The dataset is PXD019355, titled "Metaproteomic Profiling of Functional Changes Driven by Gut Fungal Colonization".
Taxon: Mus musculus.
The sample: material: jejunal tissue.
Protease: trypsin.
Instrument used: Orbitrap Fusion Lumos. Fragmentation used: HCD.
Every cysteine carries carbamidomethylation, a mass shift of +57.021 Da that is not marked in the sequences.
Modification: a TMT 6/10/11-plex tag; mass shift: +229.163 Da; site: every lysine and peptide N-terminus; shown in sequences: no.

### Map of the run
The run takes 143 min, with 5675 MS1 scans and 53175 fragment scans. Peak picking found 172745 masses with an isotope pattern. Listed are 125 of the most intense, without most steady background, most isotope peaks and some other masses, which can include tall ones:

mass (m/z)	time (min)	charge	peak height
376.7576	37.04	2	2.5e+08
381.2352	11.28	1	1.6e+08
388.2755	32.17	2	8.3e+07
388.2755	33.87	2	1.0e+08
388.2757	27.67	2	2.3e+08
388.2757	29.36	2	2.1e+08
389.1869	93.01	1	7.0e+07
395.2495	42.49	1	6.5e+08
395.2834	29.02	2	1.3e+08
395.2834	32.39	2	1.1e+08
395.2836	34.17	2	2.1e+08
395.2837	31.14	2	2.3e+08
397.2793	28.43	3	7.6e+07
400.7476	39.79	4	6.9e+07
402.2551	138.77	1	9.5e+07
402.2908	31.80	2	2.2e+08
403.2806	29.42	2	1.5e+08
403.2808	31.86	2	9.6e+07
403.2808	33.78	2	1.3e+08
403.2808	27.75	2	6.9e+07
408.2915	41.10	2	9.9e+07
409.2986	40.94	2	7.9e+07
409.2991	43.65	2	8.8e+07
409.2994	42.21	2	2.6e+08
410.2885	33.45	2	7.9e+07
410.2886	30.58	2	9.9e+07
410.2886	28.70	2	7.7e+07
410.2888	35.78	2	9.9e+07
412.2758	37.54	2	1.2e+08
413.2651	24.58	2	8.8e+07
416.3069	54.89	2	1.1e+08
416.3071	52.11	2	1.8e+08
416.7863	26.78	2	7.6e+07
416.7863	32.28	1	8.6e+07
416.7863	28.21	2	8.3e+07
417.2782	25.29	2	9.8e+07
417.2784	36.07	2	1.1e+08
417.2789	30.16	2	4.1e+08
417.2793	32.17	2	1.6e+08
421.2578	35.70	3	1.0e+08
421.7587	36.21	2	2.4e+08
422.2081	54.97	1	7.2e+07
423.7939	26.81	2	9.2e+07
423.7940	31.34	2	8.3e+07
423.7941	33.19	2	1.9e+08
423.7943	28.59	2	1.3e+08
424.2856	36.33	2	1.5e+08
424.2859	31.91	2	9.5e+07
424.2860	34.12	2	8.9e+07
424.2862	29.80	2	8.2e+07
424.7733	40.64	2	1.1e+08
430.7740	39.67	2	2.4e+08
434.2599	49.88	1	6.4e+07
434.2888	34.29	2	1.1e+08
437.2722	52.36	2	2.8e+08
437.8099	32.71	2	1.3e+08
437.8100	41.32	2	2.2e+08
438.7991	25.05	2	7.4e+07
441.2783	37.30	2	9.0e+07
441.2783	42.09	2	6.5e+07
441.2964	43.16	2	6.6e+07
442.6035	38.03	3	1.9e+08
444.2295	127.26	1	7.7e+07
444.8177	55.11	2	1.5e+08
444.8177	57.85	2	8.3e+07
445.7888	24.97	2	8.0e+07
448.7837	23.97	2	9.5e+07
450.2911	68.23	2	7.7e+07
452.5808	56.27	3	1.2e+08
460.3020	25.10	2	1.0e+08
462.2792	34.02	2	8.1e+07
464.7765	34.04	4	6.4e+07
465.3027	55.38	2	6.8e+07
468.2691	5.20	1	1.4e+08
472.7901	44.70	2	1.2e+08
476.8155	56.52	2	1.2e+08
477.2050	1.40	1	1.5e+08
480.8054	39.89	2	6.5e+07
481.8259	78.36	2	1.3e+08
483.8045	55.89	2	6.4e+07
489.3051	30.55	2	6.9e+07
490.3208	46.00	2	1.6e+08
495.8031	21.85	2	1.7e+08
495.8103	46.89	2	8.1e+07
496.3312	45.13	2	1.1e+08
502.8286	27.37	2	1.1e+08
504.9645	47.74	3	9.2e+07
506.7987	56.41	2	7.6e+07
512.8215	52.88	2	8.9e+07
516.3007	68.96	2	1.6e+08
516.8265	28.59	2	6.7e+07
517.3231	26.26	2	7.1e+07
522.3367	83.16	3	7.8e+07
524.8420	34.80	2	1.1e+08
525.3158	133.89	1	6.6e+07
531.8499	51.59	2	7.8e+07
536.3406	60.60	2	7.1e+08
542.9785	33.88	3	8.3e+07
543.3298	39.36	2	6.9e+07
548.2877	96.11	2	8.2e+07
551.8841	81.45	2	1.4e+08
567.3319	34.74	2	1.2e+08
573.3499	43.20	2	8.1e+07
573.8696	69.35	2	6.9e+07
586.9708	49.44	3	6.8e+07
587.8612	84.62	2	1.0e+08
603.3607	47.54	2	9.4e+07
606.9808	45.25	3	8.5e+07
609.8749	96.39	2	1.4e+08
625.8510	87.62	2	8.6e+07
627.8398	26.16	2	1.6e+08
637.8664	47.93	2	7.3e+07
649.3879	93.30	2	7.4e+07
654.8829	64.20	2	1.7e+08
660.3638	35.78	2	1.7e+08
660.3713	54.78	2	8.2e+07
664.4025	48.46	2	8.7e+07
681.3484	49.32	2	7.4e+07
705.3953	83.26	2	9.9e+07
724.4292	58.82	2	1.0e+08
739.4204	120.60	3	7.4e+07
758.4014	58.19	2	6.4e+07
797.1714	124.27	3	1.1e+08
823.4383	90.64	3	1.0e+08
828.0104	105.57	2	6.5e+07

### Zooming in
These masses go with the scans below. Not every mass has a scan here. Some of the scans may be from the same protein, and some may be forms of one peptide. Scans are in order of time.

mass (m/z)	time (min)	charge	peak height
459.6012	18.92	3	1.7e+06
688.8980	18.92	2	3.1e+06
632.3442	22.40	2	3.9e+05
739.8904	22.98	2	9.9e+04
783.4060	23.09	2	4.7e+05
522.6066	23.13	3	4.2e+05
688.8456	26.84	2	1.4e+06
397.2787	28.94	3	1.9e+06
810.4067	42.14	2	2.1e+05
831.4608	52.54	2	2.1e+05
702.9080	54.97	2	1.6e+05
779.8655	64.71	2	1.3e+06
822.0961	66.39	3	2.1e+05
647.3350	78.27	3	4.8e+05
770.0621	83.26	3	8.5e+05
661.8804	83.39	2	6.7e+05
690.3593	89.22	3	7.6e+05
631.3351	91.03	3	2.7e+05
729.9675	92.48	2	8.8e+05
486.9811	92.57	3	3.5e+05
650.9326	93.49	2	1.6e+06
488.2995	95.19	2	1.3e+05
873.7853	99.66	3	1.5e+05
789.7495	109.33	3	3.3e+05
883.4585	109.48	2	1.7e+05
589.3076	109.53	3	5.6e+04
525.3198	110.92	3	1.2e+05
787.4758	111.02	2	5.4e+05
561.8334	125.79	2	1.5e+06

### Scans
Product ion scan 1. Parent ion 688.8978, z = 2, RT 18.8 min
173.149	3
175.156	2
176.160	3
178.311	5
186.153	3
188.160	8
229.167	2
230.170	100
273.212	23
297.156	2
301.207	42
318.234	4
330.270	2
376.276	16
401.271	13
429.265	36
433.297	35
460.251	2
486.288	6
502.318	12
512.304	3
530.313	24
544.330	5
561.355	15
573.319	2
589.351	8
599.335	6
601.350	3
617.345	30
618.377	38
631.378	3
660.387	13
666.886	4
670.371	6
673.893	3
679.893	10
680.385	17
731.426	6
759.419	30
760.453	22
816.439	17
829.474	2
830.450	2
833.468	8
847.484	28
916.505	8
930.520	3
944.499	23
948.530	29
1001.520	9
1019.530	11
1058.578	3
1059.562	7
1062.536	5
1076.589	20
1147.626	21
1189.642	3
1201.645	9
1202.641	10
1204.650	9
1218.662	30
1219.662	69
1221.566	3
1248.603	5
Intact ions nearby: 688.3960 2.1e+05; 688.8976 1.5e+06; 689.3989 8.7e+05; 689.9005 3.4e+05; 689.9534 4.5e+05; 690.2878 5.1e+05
Annotated peaks: y1 +K 376.276, y2 +G 433.297, y3 +Q 561.355, y4 +G 618.377, y6 +AA 760.453, y7 +S 847.484, y8 +T 948.530, y9 +Q 1076.589, b1 +A 301.207, b2 +Q 429.265, b3 +T 530.313, b4 +S 617.345, b6 +AA 759.419, b7 +G 816.439, b8 +Q 944.499, b9 +G 1001.520, y3-NH3 544.330, y4-NH3 601.350, y7-H2O 829.474, y7-NH3 830.450, y8-H2O 930.520, y9-H2O 1058.578, y9-NH3 1059.562, b3-H2O 512.304, b4-H2O 599.335, b5-H2O 670.371, a1 273.212, a2 401.271, a3 502.318, a4 589.351, a6 731.426, a8 916.505, precursor-H2O²⁺ 679.893, precursor-NH3²⁺ 680.385, cleaved tag 230.170
Candidates, best first:
* AQTSAAGQGK, probability 99%

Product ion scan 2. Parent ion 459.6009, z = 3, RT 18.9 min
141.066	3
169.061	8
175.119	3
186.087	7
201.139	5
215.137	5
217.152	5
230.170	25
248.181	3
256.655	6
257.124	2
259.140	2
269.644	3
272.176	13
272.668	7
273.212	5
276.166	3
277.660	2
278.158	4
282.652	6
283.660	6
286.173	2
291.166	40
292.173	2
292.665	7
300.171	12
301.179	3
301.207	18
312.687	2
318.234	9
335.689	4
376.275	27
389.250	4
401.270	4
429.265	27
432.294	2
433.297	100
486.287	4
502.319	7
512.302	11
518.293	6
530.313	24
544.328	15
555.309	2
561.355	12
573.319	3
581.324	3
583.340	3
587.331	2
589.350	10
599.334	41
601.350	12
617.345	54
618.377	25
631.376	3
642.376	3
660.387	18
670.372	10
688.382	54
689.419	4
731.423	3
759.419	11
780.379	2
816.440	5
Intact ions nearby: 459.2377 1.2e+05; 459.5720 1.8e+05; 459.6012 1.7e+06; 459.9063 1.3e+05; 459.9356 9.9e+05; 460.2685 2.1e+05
Same neutral mass as scan 1, at another charge and at about the same time. Recurring here: scan 1's b3, b4, b6, b7, y1, y2, y3 and y4.
Annotated peaks: y1 +K 376.275, y2 +G 433.297, y2²⁺ 217.152, y3 +Q 561.355, y4 +G 618.377, y5 +A 689.419, b1 +A 301.207, b2 +Q 429.265, b3 +T 530.313, b4 +S 617.345, b5 +A 688.382, b6 +A 759.419, b7 +G 816.440, y3-NH3 544.328, y3-NH3²⁺ 272.668, y4-NH3 601.350, y4-NH3²⁺ 301.179, b3-H2O 512.302, b4-H2O 599.334, b5-H2O 670.372, a1 273.212, a2 401.270, a3 502.319, a4 589.350, a5 660.387, a6 731.423, internal GQ 186.087, internal AGQ 257.124, cleaved tag 230.170
Candidates, best first:
* AQTSAAGQGK, probability 99%

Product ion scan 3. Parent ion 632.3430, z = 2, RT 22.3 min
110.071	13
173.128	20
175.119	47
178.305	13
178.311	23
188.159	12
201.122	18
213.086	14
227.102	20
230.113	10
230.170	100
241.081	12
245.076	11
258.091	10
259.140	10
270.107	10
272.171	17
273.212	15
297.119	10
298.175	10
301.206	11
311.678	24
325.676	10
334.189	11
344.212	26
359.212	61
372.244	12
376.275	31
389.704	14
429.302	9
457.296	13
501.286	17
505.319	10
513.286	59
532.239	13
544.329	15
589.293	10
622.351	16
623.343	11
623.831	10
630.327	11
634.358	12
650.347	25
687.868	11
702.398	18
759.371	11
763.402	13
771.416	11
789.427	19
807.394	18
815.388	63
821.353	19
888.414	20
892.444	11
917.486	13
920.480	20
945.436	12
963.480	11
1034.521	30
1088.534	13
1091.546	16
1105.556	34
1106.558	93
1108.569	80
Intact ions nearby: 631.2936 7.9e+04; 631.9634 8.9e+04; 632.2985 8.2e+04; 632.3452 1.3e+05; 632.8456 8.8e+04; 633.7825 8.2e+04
Annotated peaks: y1 +K 376.275, y2 +E 505.319, y3 +E 634.358, y4 +E 763.402, y5 +E 892.444, y6 +A 963.480, b1 +A 301.206, b2 +A 372.244, b3 +E 501.286, b4 +E 630.327, b5 +E 759.371, b6 +E 888.414, a1 273.212, precursor-H2O²⁺ 623.343, precursor-NH3²⁺ 623.831, cleaved tag 230.170
Candidates, best first:
* AAEEEEK, probability 99%

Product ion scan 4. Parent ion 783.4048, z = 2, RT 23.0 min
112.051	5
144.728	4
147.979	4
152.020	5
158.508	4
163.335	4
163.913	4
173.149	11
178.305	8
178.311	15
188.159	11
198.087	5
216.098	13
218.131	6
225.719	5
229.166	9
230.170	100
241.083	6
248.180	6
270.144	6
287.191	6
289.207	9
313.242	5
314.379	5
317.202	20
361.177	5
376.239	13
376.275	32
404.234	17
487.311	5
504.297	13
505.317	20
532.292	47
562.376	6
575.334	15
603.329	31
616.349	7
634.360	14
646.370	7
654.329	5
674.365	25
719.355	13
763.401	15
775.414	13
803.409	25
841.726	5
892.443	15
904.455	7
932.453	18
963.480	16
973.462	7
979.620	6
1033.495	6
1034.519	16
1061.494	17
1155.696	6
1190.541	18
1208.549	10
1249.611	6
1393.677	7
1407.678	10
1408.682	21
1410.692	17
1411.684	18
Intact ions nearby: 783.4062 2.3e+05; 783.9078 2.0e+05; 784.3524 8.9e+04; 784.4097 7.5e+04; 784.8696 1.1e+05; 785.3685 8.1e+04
Compared with scan 3, this peptide measures about 302.12 Da heavier. Recurring here: that scan's y1, y2, y3, y4, y5 and y6. Shifted by that mass: scan 3's b1 to 603.329 (b4 here), b2 to 674.365 (b5 here), b3 to 803.409 (b6 here), b4 to 932.453 (b7 here), b5 to 1061.494 (b8 here).
Annotated peaks: y1 +K 376.275, y2 +E 505.317, y3 +E 634.360, y4 +E 763.401, y5 +E 892.443, y6 +A 963.480, y7 +A 1034.519, y9 +SQ 1249.611, b1 +S 317.202, b2 +S 404.234, b3 +Q 532.292, b4 +A 603.329, b5 +A 674.365, b6 +E 803.409, b7 +E 932.453, b8 +E 1061.494, b9 +E 1190.541, y2-H2O 487.311, y3-H2O 616.349, a1 289.207, a2 376.239, a3 504.297, a4 575.334, a5 646.370, a6 775.414, a7 904.455, a8 1033.495, internal SQ-H2O 198.087, internal SQ 216.098, cleaved tag 230.170
Candidates, best first:
* SSQAAEEEEK, probability 99%

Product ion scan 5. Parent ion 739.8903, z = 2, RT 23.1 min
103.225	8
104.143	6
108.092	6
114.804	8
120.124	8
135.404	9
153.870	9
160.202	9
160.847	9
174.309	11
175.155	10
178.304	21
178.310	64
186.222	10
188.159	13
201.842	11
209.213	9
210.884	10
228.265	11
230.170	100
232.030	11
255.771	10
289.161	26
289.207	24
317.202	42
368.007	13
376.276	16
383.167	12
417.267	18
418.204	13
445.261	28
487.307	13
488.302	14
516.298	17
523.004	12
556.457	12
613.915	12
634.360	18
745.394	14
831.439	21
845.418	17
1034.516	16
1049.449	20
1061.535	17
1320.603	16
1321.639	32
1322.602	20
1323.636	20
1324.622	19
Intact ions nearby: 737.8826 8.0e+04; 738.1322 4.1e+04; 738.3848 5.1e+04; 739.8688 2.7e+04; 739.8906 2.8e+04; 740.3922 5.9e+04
Against scan 4, this peptide measures about 87.03 Da lighter. The peaks in common include scan 4's b1, y1, y3 and y7. Shifted by that mass: that scan's b3 to 445.261 (b2 here), b4 to 516.298 (b3 here), b7 to 845.418 (b6 here).
Annotated peaks: y1 +K 376.276, y3 +EE 634.360, y7 1034.516, b1 +S 317.202, b2 +Q 445.261, b3 +A 516.298, b6 +AEE 845.418, y2-H2O 487.307, y4-H2O 745.394, a1 289.207, a2 417.267, a3 488.302, cleaved tag 230.170
Candidates, best first:
* SQAAEEEEK, probability 95%

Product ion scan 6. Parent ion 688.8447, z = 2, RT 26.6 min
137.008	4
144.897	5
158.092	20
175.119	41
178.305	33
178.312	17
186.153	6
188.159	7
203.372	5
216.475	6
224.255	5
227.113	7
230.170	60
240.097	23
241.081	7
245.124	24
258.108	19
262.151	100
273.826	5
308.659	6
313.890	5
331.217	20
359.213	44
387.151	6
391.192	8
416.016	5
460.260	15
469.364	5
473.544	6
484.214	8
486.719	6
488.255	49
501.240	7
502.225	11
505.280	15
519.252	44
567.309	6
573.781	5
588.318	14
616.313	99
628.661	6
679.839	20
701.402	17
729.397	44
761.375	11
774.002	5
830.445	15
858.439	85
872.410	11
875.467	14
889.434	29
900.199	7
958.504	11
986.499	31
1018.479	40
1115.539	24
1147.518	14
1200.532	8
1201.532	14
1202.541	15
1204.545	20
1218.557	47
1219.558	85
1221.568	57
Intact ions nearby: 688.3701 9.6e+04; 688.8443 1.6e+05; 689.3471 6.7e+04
Annotated peaks: y1 +R 175.119, y2 +S 262.151, y3 +E 391.192, y4 +Q 519.252, y6 +LE 761.375, y7 +Q 889.434, y8 +E 1018.479, b1 +E 359.213, b2 +E 488.255, b3 +Q 616.313, b4 +L 729.397, b5 +E 858.439, b6 +Q 986.499, b7 +E 1115.539, y1-NH3 158.092, y2-NH3 245.124, y4-H2O 501.240, y4-NH3 502.225, y7-NH3 872.410, a1 331.217, a2 460.260, a3 588.318, a4 701.402, a5 830.445, a6 958.504, precursor-H2O²⁺ 679.839, internal EQ-H2O 240.097, internal EQ 258.108, internal EQE 387.151, cleaved tag 230.170
Candidates, best first:
* EEQLEQESR, probability 99%

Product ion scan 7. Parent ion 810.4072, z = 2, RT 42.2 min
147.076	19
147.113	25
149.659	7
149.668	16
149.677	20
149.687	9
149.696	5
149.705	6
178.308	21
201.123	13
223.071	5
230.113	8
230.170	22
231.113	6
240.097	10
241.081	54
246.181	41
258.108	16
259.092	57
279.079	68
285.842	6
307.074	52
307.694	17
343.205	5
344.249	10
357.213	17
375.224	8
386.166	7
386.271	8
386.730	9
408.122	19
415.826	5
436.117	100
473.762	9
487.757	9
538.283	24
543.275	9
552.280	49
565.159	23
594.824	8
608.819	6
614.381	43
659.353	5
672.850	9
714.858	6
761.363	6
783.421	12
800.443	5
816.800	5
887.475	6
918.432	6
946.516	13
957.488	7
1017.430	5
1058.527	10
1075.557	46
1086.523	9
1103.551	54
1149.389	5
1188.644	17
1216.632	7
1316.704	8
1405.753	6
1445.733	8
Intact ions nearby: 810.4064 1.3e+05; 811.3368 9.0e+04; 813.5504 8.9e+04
Annotated peaks: y1 +Q 147.076, b1 +R 386.271, b3 +LD 614.381, b5 +GE 800.443, b6 +S 887.475, b7²⁺ +S 487.757, b8 +E 1103.551, b8²⁺ 552.280, b9 +L 1216.632, b9²⁺ 608.819, b10²⁺ +Q 672.850, y2-H2O 258.108, y2-NH3 259.092, y3-H2O 386.166, b5-NH3 783.421, b7-NH3 957.488, b8-NH3 1086.523, b8-H2O²⁺ 543.275, a8 1075.557, a9 1188.644, cleaved tag 230.170
Candidates, best first:
* RLDGESSELQEQ, probability 99%

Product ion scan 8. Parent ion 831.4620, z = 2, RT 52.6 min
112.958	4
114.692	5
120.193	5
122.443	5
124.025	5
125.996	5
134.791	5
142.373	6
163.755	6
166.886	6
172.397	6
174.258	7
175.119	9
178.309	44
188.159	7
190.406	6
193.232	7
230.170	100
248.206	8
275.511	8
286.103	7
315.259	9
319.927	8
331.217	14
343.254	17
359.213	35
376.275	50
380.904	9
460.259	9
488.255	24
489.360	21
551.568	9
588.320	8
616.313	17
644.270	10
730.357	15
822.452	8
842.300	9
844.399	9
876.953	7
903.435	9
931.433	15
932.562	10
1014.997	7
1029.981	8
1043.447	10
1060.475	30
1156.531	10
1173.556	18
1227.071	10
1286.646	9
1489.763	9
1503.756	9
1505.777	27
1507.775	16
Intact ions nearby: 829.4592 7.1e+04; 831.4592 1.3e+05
Annotated peaks: y1 +K 376.275, y2 +L 489.360, y6 932.562, b1 +E 359.213, b2 +E 488.255, b3 +Q 616.313, b4 +N 730.357, b5 +N 844.399, b6 +S 931.433, b7 +E 1060.475, b8 +L 1173.556, b9 +L 1286.646, b7-NH3 1043.447, b8-NH3 1156.531, a1 331.217, a2 460.259, a3 588.320, a6 903.435, precursor-H2O²⁺ 822.452, cleaved tag 230.170
Candidates, best first:
* EEQNNSELLK, probability 99%

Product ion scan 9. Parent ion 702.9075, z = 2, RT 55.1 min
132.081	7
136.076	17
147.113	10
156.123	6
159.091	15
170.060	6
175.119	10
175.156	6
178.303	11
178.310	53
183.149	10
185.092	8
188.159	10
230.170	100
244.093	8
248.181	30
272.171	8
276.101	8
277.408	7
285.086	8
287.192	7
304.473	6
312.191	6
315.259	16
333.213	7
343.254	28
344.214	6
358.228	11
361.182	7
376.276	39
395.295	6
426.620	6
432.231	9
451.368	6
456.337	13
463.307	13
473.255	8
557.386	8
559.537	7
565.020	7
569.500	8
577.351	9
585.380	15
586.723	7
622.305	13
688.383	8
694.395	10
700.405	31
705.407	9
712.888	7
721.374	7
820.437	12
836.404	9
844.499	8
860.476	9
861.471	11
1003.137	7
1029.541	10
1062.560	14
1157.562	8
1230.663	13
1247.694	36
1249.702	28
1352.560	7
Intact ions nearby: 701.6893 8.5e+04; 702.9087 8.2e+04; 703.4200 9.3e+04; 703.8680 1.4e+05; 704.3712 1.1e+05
Annotated peaks: y1 +K 376.276, y2 +S 463.307, y3 +N 577.351, y4 +Q 705.407, y5 +D 820.437, y7 +LE 1062.560, b1 +L 343.254, b2 +L 456.337, b3 +E 585.380, b4 +D 700.405, b7 +QNS 1029.541, y4-NH3 688.383, a1 315.259, a3 557.386, precursor-NH3²⁺ 694.395, cleaved tag 230.170
Candidates, best first:
* LLEDQNSK, probability 99%

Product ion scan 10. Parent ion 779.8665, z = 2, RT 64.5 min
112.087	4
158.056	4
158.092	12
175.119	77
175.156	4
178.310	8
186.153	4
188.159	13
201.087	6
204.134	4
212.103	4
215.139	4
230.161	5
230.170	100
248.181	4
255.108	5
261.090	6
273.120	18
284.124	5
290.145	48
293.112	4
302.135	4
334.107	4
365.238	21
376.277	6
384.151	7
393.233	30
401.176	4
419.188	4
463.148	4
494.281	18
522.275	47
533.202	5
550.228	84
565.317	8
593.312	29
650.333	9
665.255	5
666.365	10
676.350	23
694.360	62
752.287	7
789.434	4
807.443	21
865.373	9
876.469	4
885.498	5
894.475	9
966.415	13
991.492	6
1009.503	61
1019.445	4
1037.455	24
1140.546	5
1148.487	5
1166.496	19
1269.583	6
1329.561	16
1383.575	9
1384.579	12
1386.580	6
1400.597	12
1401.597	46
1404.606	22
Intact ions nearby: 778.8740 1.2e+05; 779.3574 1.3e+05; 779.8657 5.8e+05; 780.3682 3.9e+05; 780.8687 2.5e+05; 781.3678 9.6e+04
Annotated peaks: y1 +R 175.119, y2 +D 290.145, y3 +E 419.188, y4 +M 550.228, y5 +D 665.255, y6 +S 752.287, y7 +I 865.373, y8 +T 966.415, y9 +A 1037.455, y10 +E 1166.496, b1 +Y 393.233, b2 +E 522.275, b3 +A 593.312, b4 +T 694.360, b5 +I 807.443, b6 +S 894.475, b7 +D 1009.503, b8 +M 1140.546, b9 +E 1269.583, y1-NH3 158.092, y2-NH3 273.120, y3-H2O 401.176, y4-NH3 533.202, y9-H2O 1019.445, y10-H2O 1148.487, b4-H2O 676.350, b5-H2O 789.434, b6-H2O 876.469, b7-H2O 991.492, a1 365.238, a2 494.281, a3 565.317, a4 666.365, internal EA 201.087, internal TI 215.139, internal ME 261.090, internal EAT-H2O 284.124, internal EAT 302.135, internal SDM 334.107, internal SDME 463.148, imm R-NH3 112.087, cleaved tag 230.170
Candidates, best first:
* YEATISDMEDR, probability 99%

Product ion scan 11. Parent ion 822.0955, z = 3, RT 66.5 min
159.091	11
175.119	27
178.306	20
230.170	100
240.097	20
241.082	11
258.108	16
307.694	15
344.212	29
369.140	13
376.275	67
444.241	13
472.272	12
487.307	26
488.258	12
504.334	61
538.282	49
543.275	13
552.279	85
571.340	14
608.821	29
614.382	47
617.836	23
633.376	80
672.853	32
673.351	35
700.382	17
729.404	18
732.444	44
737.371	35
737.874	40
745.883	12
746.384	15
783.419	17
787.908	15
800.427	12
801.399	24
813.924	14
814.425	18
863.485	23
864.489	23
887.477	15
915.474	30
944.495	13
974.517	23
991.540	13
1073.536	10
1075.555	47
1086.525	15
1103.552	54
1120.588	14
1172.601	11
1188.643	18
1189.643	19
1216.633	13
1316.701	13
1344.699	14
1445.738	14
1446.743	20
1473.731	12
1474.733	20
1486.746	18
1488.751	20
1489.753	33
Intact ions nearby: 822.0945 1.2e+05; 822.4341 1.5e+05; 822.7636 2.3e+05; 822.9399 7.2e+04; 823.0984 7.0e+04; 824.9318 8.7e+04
Against scan 7, the neutral mass is about 844.46 Da heavier. The peaks in common include that scan's b3, b6, b8, b8²⁺, b9, b9²⁺ and b10²⁺. Shifted by that mass: that scan's y1 to 991.540 (y6 here).
Annotated peaks: y1 +K 376.275, y2 +Q 504.334, y3 +E 633.376, y4 +V 732.444, y5 +M 863.485, y6 +Q 991.540, y7 +E 1120.588, y10²⁺ +ELQ 745.883, b3 +RLD 614.382, b3²⁺ 307.694, b6 +GES 887.477, b6²⁺ 444.241, b7 +S 974.517, b8 +E 1103.552, b8²⁺ 552.279, b9 +L 1216.633, b9²⁺ 608.821, b10 +Q 1344.699, b10²⁺ 672.853, b11 +E 1473.731, b11²⁺ 737.371, b12²⁺ +Q 801.399, y2-NH3 487.307, b5-NH3 783.419, b8-NH3 1086.525, b8-H2O²⁺ 543.275, a8 1075.555, a9 1188.643, a10 1316.701, a11 1445.738, internal QE-H2O 240.097, internal QE 258.108, cleaved tag 230.170, b10²⁺ iso1 673.351, b11²⁺ iso1 737.874, y10²⁺ iso1 746.384, y5 iso1 864.489, a9 iso1 1189.643, a11 iso1 1446.743, b11 iso1 1474.733
Candidates, best first:
* RLDGESSELQEQMVEQK, probability 99%

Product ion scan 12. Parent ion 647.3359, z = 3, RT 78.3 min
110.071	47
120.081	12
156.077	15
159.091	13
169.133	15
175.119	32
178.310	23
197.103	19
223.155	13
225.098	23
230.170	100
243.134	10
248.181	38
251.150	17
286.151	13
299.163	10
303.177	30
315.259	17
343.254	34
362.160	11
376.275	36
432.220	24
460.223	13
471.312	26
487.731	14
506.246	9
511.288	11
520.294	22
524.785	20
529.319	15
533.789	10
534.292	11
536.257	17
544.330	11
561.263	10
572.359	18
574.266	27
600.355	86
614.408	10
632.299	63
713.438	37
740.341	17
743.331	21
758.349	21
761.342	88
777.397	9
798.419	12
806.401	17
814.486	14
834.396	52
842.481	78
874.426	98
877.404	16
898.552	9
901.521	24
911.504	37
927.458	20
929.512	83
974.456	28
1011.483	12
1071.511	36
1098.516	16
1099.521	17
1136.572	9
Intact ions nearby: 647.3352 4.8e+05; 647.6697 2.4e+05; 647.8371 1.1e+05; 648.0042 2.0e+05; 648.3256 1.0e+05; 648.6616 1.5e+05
Annotated peaks: y1 +R 175.119, y3 +GA 303.177, y4 +E 432.220, y5 +E 561.263, y6 +A 632.299, y7 +E 761.342, y8 +L 874.426, y9 +H 1011.483, y9²⁺ 506.246, y10 +S 1098.516, b1 +I 343.254, b2 +Q 471.312, b3 +E 600.355, b4 +L 713.438, b5 +E 842.481, b6 +S 929.512, b7²⁺ +H 533.789, y3-NH3 286.151, y7-H2O 743.331, b6-H2O 911.504, b7-H2O²⁺ 524.785, a1 315.259, a3 572.359, a5 814.486, a6 901.521, internal SH-CO 197.103, internal HL-CO 223.155, internal SH 225.098, internal EL 243.134, internal HL 251.150, imm H 110.071, cleaved tag 230.170, b7²⁺ iso1 534.292, y10 iso1 1099.521
Candidates, best first:
* IQELESHLEAEEGAR, probability 99%

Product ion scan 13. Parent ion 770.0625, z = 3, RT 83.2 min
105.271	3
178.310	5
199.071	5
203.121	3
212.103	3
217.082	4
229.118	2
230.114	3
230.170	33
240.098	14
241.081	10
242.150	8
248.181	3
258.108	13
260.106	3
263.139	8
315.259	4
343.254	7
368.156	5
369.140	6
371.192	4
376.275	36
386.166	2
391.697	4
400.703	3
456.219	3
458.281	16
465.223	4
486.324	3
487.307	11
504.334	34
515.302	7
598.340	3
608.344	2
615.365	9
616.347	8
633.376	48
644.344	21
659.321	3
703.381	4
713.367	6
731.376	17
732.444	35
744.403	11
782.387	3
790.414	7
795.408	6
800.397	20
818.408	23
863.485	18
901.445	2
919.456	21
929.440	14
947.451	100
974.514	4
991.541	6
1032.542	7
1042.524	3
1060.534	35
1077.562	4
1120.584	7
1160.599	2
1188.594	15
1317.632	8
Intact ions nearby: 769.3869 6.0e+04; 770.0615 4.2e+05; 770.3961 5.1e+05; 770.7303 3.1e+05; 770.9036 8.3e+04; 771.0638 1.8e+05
Compared with scan 11, this peptide measures about 156.10 Da lighter. Shared peaks include scan 11's y1, y2, y3, y4, y5, y6 and y7. Shifted by that mass: that scan's b3 to 458.281 (b2 here), b6 to 731.376 (b5 here), b7 to 818.408 (b6 here), b8 to 947.451 (b7 here), b9 to 1060.534 (b8 here).
Annotated peaks: y1 +K 376.275, y2 +Q 504.334, y3 +E 633.376, y4 +V 732.444, y5 +M 863.485, y6 +Q 991.541, y7 +E 1120.584, b1 +L 343.254, b2 +D 458.281, b3 +G 515.302, b4 +E 644.344, b5 +S 731.376, b6 +S 818.408, b7 +E 947.451, b8 +L 1060.534, b9 +Q 1188.594, b10 +E 1317.632, y2-H2O 486.324, y3-H2O 615.365, y3-NH3 616.347, y6-NH3 974.514, b5-H2O 713.367, b6-H2O 800.397, b7-H2O 929.440, b8-H2O 1042.524, a1 315.259, a3 487.307, a5 703.381, a6 790.414, a7 919.456, a8 1032.542, a9 1160.599, internal ES-H2O 199.071, internal ES 217.082, internal VE 229.118, internal QE-CO 230.114, internal QE-H2O 240.098, internal LQ 242.150, internal QE 258.108, internal QM 260.106, internal QEQ-H2O 368.156, internal ELQ 371.192, internal QEQ 386.166, cleaved tag 230.170
Candidates, best first:
* LDGESSELQEQMVEQK, probability 99%

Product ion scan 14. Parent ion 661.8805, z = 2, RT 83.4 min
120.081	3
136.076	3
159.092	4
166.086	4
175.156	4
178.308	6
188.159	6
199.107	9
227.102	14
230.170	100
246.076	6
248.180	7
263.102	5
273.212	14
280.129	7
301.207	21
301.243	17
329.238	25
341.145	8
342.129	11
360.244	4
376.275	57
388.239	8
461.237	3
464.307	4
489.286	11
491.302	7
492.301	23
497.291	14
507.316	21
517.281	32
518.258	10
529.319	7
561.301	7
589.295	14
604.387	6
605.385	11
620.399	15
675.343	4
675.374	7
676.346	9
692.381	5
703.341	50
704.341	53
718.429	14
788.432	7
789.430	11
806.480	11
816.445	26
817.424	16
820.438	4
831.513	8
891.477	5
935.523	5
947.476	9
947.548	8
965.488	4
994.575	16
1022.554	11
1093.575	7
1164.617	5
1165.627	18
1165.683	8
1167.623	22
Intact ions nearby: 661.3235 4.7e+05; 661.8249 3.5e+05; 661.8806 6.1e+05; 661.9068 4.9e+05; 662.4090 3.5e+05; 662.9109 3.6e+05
Annotated peaks: y1 +K 376.275, y2 +M 507.316, y3 +L 620.399, y4 +W 806.480, y5 +E 935.523, y6 +S 1022.554, b1 +A 301.207, b2 +S 388.239, b3 +E 517.281, b5 +WL 816.445, b6 +M 947.476, a1 273.212, a2 360.244, a3 489.286, imm W 159.092, cleaved tag 230.170
Candidates, best first:
* ASEWLMK, probability 99%

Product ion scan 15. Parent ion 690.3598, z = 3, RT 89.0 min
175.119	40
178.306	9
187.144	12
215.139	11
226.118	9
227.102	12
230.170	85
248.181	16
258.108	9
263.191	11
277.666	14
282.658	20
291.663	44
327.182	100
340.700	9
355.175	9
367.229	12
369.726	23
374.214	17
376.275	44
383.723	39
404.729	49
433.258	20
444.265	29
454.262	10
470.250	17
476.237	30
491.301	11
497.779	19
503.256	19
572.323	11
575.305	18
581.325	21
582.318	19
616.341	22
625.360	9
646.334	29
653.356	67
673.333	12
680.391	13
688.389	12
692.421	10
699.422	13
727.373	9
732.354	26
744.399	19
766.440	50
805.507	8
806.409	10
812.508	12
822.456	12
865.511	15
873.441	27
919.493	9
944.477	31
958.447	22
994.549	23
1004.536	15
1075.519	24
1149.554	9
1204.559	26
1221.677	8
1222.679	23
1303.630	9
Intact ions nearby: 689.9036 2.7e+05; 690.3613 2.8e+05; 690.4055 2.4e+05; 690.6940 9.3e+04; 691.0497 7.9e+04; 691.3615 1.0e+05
Annotated peaks: y1 +R 175.119, y3 +QA 374.214, y4 +E 503.256, y5 +L 616.341, y6 +Q 744.399, y7 +E 873.441, y8 +A 944.477, y9 +M 1075.519, y10 +E 1204.559, y11 +V 1303.630, b1 +H 367.229, b2 +S 454.262, b3 +Q 582.318, b3²⁺ 291.663, b4 +A 653.356, b4²⁺ 327.182, b5 +L 766.440, b5²⁺ 383.723, b6 +V 865.511, b6²⁺ 433.258, b7 +E 994.549, b7²⁺ 497.779, b11²⁺ 727.373, b3-H2O²⁺ 282.658, a4 625.360, internal EQ 258.108, cleaved tag 230.170
Candidates, best first:
* HSQALVEMAEQLEQAR, probability 99%
Another precursor seems to contribute: VDHVQMIVLDEADK (3+, m/z 690.71): y1 376.275, b2 444.265, y2 491.301, b3 581.325, b4 680.391, y5 806.409, y6 919.493

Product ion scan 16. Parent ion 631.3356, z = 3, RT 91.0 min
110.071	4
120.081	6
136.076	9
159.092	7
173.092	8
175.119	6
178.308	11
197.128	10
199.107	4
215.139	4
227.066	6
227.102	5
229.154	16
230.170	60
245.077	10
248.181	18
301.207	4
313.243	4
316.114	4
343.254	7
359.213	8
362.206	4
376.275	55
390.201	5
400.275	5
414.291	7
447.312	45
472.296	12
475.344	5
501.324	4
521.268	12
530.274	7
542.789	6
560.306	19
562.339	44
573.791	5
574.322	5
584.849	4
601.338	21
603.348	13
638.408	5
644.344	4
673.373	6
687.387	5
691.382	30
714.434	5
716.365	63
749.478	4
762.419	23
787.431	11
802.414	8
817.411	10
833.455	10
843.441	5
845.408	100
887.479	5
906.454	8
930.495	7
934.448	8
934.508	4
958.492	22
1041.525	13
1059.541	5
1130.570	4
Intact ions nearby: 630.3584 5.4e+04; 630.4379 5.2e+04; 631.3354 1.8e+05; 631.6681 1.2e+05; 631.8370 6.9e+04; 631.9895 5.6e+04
Annotated peaks: y1 +K 376.275, y2 +A 447.312, y3 +D 562.339, y4 +E 691.382, y5 +A 762.419, y6 +A 833.455, y7 +T 934.508, b1 +E 359.213, b2 +L 472.296, b3 +E 601.338, b4 +D 716.365, b5 +E 845.408, b6 +L 958.492, b7 +T 1059.541, b8 +A 1130.570, y4-H2O 673.373, b7-H2O 1041.525, a5 817.411, a6 930.495, internal TA 173.092, internal LT-H2O 197.128, internal LT 215.139, internal ED-H2O 227.066, internal ED 245.077, internal AED 316.114, cleaved tag 230.170
Candidates, best first:
* ELEDELTAAEDAK, probability 99%

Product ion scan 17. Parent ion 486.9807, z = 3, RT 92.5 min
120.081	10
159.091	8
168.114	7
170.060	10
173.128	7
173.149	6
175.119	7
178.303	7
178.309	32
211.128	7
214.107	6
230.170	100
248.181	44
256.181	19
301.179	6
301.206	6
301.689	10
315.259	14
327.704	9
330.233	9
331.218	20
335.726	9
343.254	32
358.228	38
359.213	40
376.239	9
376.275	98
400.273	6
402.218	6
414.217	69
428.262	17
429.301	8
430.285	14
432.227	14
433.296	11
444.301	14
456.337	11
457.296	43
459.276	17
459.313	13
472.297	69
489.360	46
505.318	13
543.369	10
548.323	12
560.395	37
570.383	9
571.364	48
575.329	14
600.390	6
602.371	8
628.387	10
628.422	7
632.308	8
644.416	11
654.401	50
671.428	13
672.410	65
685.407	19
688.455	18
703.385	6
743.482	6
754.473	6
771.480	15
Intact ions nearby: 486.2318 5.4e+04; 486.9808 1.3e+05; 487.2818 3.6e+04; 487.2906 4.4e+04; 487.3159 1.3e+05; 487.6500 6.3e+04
Annotated peaks: y1 +K 376.275, y2 +L 489.360, y3 +A 560.395, y4 +Q 688.455, b1 +L 343.254, b2 +E 472.297, b3 +V 571.364, b4 +T 672.410, b5 +V 771.480, y4-NH3 671.428, b4-H2O 654.401, a1 315.259, a2 444.301, a3 543.369, a4 644.416, a5 743.482, cleaved tag 230.170
Candidates, best first:
* LEVTVQALK, probability 99%

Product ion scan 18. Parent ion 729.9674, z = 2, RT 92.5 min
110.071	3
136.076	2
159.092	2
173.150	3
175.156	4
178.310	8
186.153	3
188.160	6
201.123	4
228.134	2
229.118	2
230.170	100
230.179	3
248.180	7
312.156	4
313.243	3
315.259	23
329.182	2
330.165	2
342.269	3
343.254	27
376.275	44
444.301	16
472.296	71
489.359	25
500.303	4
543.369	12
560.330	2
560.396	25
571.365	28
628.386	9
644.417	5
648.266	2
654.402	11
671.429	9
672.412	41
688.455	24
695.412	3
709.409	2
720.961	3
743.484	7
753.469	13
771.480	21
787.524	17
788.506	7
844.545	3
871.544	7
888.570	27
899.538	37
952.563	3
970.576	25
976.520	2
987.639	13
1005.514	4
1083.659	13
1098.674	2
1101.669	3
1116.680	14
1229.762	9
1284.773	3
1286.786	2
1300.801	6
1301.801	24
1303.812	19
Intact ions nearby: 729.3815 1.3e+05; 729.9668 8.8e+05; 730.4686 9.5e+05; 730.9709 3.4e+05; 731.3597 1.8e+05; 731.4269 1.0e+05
The same neutral mass as scan 17, in a different charge state and at about the same time. The peaks in common include scan 17's b2, b3, b4, b5, y1, y2, y3 and y4.
Annotated peaks: y1 +K 376.275, y2 +L 489.359, y3 +A 560.396, y4 +Q 688.455, y5 +V 787.524, y6 +T 888.570, y7 +V 987.639, y8 +E 1116.680, b1 +L 343.254, b2 +E 472.296, b3 +V 571.365, b4 +T 672.412, b5 +V 771.480, b6 +Q 899.538, b7 +A 970.576, b8 +L 1083.659, y4-NH3 671.429, y6-NH3 871.544, y8-H2O 1098.674, b4-H2O 654.402, b5-H2O 753.469, b7-H2O 952.563, a1 315.259, a2 444.301, a3 543.369, a4 644.417, a5 743.484, precursor-H2O²⁺ 720.961, internal VT 201.123, internal VQ 228.134, internal EV 229.118, internal EVT-H2O 312.156, internal TVQ 329.182, internal EVT 330.165, cleaved tag 230.170
Candidates, best first:
* LEVTVQALK, probability 99%

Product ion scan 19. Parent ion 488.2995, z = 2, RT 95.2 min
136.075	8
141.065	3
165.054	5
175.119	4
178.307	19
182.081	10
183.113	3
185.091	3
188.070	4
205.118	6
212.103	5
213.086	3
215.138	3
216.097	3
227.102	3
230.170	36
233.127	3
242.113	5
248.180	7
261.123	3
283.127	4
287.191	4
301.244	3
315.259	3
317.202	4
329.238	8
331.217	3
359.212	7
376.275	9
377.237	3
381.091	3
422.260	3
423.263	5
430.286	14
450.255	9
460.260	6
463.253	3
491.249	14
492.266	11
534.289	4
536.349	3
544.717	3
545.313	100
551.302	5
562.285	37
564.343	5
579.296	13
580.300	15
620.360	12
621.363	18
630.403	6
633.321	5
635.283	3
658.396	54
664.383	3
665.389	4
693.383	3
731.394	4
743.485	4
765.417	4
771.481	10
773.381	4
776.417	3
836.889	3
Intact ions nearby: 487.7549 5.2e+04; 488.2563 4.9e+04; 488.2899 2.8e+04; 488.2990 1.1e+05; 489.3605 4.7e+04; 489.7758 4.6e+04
Annotated peaks: y2 +VS 205.118, b1 +V 329.238, b2 +T 430.286, b3 +D 545.313, b4 +I 658.396, b5 +I 771.481, a1 301.244, a4 630.403, a5 743.485, cleaved tag 230.170
Candidates, best first:
* VTDIIVS, probability 80%

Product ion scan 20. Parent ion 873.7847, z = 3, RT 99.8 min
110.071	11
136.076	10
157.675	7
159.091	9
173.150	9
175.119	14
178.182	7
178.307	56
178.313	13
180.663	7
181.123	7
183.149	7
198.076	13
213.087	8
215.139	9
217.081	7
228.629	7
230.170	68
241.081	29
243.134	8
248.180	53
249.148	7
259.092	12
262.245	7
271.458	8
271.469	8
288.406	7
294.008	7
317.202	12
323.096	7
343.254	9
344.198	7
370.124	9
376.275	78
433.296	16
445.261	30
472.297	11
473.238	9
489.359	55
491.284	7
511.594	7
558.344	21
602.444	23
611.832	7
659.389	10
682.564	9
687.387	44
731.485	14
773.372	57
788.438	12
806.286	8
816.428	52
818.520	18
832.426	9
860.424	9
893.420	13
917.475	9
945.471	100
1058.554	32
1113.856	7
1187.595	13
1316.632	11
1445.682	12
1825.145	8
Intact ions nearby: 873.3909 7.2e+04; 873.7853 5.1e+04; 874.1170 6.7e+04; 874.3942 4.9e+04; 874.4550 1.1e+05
Relative to scan 8, this peptide measures about 957.42 Da heavier. Recurring here: that scan's y1 and y2. Shifted by that mass: that scan's b1 to 1316.632 (b9 here), b2 to 1445.682 (b10 here).
Annotated peaks: y1 +K 376.275, y2 +L 489.359, y3 +L 602.444, y4 +E 731.485, y5 +S 818.520, b1 +S 317.202, b2 +Q 445.261, b3 +L 558.344, b4 +E 687.387, b5 +E 816.428, b6 +E 945.471, b7 +L 1058.554, b8 +E 1187.595, b9 +E 1316.632, b10 +E 1445.682, a4 659.389, a5 788.438, a6 917.475, internal LE-CO 215.139, internal SE 217.081, internal EE-H2O 241.081, internal LE 243.134, internal EE 259.092, cleaved tag 230.170
Candidates, best first:
* SQLEEELEEEQNNSELLK, probability 99%

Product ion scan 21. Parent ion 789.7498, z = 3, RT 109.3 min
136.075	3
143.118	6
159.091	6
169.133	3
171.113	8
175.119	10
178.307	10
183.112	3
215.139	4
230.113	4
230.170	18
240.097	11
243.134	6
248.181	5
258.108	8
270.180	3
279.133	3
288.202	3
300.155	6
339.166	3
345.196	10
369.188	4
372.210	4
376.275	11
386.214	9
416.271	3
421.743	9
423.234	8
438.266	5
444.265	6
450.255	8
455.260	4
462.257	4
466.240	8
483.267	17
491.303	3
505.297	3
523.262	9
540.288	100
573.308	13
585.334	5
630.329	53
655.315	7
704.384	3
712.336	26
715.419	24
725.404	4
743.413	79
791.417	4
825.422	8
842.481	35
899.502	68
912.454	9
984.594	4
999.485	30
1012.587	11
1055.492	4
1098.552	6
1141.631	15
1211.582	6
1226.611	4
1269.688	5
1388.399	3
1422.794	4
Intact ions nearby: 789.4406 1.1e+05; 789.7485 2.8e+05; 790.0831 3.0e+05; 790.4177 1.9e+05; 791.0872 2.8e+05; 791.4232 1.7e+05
Annotated peaks: y1 +R 175.119, y4 +PGG 386.214, y5 +P 483.267, y6 +G 540.288, y7 +D 655.315, y8 +G 712.336, y9 +L 825.422, y10 +S 912.454, y11 +S 999.485, y12 +V 1098.552, y13 +Q 1226.611, b1 +D 345.196, b2 +V 444.265, b3 +E 573.308, b4 +G 630.329, b5 +I 743.413, b6 +V 842.481, b7 +G 899.502, b8 +L 1012.587, b9 +E 1141.631, b10 +Q 1269.688, y4-NH3 369.188, y5-NH3 466.240, y6-NH3 523.262, b5-H2O 725.404, a2 416.271, a5 715.419, a8 984.594, internal GI-CO 143.118, internal GI 171.113, internal LE-CO 215.139, internal EQ-CO 230.113, internal EQ-H2O 240.097, internal LE 243.134, internal EQ 258.108, internal GIV 270.180, internal EGI 300.155, cleaved tag 230.170
Candidates, best first:
* DVEGIVGLEQVSSLGDGPPGGR, probability 99%

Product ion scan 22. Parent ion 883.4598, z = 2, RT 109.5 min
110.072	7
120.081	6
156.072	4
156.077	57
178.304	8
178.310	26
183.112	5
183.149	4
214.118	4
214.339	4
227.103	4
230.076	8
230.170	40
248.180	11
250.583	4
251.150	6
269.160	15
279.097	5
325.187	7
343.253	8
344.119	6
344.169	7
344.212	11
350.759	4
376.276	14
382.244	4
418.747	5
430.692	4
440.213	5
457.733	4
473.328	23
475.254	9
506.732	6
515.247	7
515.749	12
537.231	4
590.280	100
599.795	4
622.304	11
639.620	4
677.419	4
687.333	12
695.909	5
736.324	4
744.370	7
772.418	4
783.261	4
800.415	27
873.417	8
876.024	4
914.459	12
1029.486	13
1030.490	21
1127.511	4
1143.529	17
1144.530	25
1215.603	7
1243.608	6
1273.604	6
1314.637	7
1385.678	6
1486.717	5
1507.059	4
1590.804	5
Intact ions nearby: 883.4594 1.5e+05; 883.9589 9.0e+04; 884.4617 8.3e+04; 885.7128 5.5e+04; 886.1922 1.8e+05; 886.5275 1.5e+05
Annotated peaks: y1 +H 156.077, y2 +L 269.160, y3 +L 382.244, b1 +N 344.212, b2 +M 475.254, b3 +D 590.280, b4 +P 687.333, b5 +L 800.415, b6 +N 914.459, b7 +D 1029.486, b8 +N 1143.529, y2-H2O 251.150, a5 772.418, internal NV 214.118, internal ND 230.076, internal PLN 325.187, internal NDN 344.119, internal DPLN 440.213, imm H 110.072, cleaved tag 230.170
Candidates, best first:
* NMDPLNDNVAALLH, probability 99%

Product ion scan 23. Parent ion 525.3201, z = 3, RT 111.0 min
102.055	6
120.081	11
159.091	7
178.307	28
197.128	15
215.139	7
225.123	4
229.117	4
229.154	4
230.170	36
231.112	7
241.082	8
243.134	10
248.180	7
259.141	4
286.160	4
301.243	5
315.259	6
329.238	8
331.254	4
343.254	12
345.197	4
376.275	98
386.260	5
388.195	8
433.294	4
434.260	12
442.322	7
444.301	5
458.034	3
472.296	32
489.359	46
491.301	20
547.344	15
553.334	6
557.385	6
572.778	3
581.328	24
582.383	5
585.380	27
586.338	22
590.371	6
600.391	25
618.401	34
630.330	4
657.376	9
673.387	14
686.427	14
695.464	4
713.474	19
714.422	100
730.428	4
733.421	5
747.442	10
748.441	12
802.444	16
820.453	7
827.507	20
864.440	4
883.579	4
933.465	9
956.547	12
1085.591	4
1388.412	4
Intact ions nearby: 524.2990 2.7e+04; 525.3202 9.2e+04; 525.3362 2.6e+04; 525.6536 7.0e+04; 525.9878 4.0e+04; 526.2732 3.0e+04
Annotated peaks: y1 +K 376.275, y2 +L 489.359, y3 +E 618.401, y4 +E 747.442, b1 +L 343.254, b2 +E 472.296, b3 +L 585.380, b4 +E 714.422, b5 +L 827.507, b6 +E 956.547, b7 +E 1085.591, y3-H2O 600.391, a1 315.259, a2 444.301, a3 557.385, a4 686.427, internal EL-CO 215.139, internal EL-H2O 225.123, internal EL 243.134, imm E 102.055, cleaved tag 230.170
Candidates, best first:
* LELELEELK, probability 99%
Another precursor seems to contribute: VIGTLLGTVDK (3+, m/z 525.34): b2 442.322, y2 491.301, y3 590.371, b5 713.474, y5 748.441, b7 883.579

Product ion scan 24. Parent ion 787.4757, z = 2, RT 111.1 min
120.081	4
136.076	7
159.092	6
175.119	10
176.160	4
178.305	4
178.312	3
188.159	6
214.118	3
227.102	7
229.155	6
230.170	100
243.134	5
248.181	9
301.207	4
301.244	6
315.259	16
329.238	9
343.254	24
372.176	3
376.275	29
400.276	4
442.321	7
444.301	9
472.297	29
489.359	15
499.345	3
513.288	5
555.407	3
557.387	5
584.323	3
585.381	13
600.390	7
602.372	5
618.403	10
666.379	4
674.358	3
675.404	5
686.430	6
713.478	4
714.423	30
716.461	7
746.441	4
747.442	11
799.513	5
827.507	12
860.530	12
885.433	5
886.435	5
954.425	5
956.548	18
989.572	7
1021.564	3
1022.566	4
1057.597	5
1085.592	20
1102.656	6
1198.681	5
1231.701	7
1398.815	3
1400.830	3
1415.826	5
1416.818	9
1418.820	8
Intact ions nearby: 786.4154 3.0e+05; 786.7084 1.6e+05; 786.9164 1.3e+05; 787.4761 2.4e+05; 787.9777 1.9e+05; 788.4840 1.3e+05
The same neutral mass as scan 23, in a different charge state and at about the same time. Shared peaks include scan 23's b4, b5, b6, b7, y1, y2, y3 and y4.
Annotated peaks: y1 +K 376.275, y2 +L 489.359, y3 +E 618.403, y4 +E 747.442, y5 +L 860.530, y6 +E 989.572, y7 +L 1102.656, y8 +E 1231.701, b1 +L 343.254, b2 +E 472.297, b3 +L 585.381, b4 +E 714.423, b5 +L 827.507, b6 +E 956.548, b7 +E 1085.592, b8 +L 1198.681, y3-H2O 600.390, a1 315.259, a2 444.301, a3 557.387, a4 686.430, a5 799.513, a7 1057.597, internal EL 243.134, internal ELE 372.176, cleaved tag 230.170
Candidates, best first:
* LELELEELK, probability 99%

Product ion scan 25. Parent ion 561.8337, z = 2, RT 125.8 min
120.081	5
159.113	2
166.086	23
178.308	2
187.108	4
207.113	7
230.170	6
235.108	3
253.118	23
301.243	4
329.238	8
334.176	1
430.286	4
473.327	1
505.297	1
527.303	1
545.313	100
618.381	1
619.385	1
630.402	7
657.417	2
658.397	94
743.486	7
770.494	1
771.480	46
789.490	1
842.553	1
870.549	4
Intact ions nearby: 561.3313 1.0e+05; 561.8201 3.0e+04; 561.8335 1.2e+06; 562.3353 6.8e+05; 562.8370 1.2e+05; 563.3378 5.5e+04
Annotated peaks: y1 +F 166.086, y2 +S 253.118, b1 +V 329.238, b2 +T 430.286, b3 +D 545.313, b4 +I 658.397, b5 +I 771.480, b6 +V 870.549, y2-H2O 235.108, y3-H2O 334.176, b3-H2O 527.303, a1 301.243, a4 630.402, a5 743.486, a6 842.553, internal VS-CO 159.113, internal VS 187.108, imm F 120.081, cleaved tag 230.170
Candidates, best first:
* VTDIIVSF, probability 99%

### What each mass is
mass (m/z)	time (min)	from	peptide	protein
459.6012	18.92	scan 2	AQTSAAGQGK	Myh14
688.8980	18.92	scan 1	AQTSAAGQGK	Myh14
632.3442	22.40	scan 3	AAEEEEK	Myh14
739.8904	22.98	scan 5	SQAAEEEEK	Myh14
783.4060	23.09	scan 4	SSQAAEEEEK	Myh14
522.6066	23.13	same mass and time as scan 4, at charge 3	SSQAAEEEEK	Myh14
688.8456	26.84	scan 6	EEQLEQESR	Myh14
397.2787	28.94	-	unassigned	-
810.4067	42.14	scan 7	RLDGESSELQEQ	Myh14
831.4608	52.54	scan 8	EEQNNSELLK	Myh14
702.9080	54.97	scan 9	LLEDQNSK	Myh14 (or a close relative)
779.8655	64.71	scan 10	YEATISDMEDR	Myh14
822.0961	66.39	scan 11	RLDGESSELQEQMVEQK	Myh14
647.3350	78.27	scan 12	IQELESHLEAEEGAR	Myh14
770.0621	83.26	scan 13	LDGESSELQEQMVEQK	Myh14
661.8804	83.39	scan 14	ASEWLMK	Myh14
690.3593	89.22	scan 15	HSQALVEMAEQLEQAR	Myh14
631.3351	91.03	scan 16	ELEDELTAAEDAK	Myh14
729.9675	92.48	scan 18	LEVTVQALK	Myh14
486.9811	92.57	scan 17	LEVTVQALK	Myh14
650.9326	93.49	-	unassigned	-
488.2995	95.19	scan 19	VTDIIVS (uncertain)	Myh14 (or a close relative), if the peptide is right
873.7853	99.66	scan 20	SQLEEELEEEQNNSELLK	Myh14
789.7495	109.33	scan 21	DVEGIVGLEQVSSLGDGPPGGR	Myh14
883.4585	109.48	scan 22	NMDPLNDNVAALLH	Myh14
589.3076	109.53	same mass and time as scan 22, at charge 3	NMDPLNDNVAALLH	Myh14
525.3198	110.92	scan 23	LELELEELK	Myh14
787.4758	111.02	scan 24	LELELEELK	Myh14
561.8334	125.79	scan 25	VTDIIVSF	Myh14

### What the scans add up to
- Scans 1, 2, 3, 4, 5, 6, 7, 8, 9, 10, 11, 12, 13, 14, 15, 16, 17, 18, 20, 21, 22, 23, 24 and 25: 21 peptides of Myosin-14 (Myh14, Q6URW6). These scans cover residues 611-631, 644-665, 807-814, 973-987, 1010-1017, 1033-1042, 1053-1063, 1080-1096, 1222-1237, 1571-1583, 1586-1594, 1643-1661, 1760-1777 and 1848-1856 of its 2000 residues. 1 of the peptides could also come from a close relative. Scan 19 may belong here too.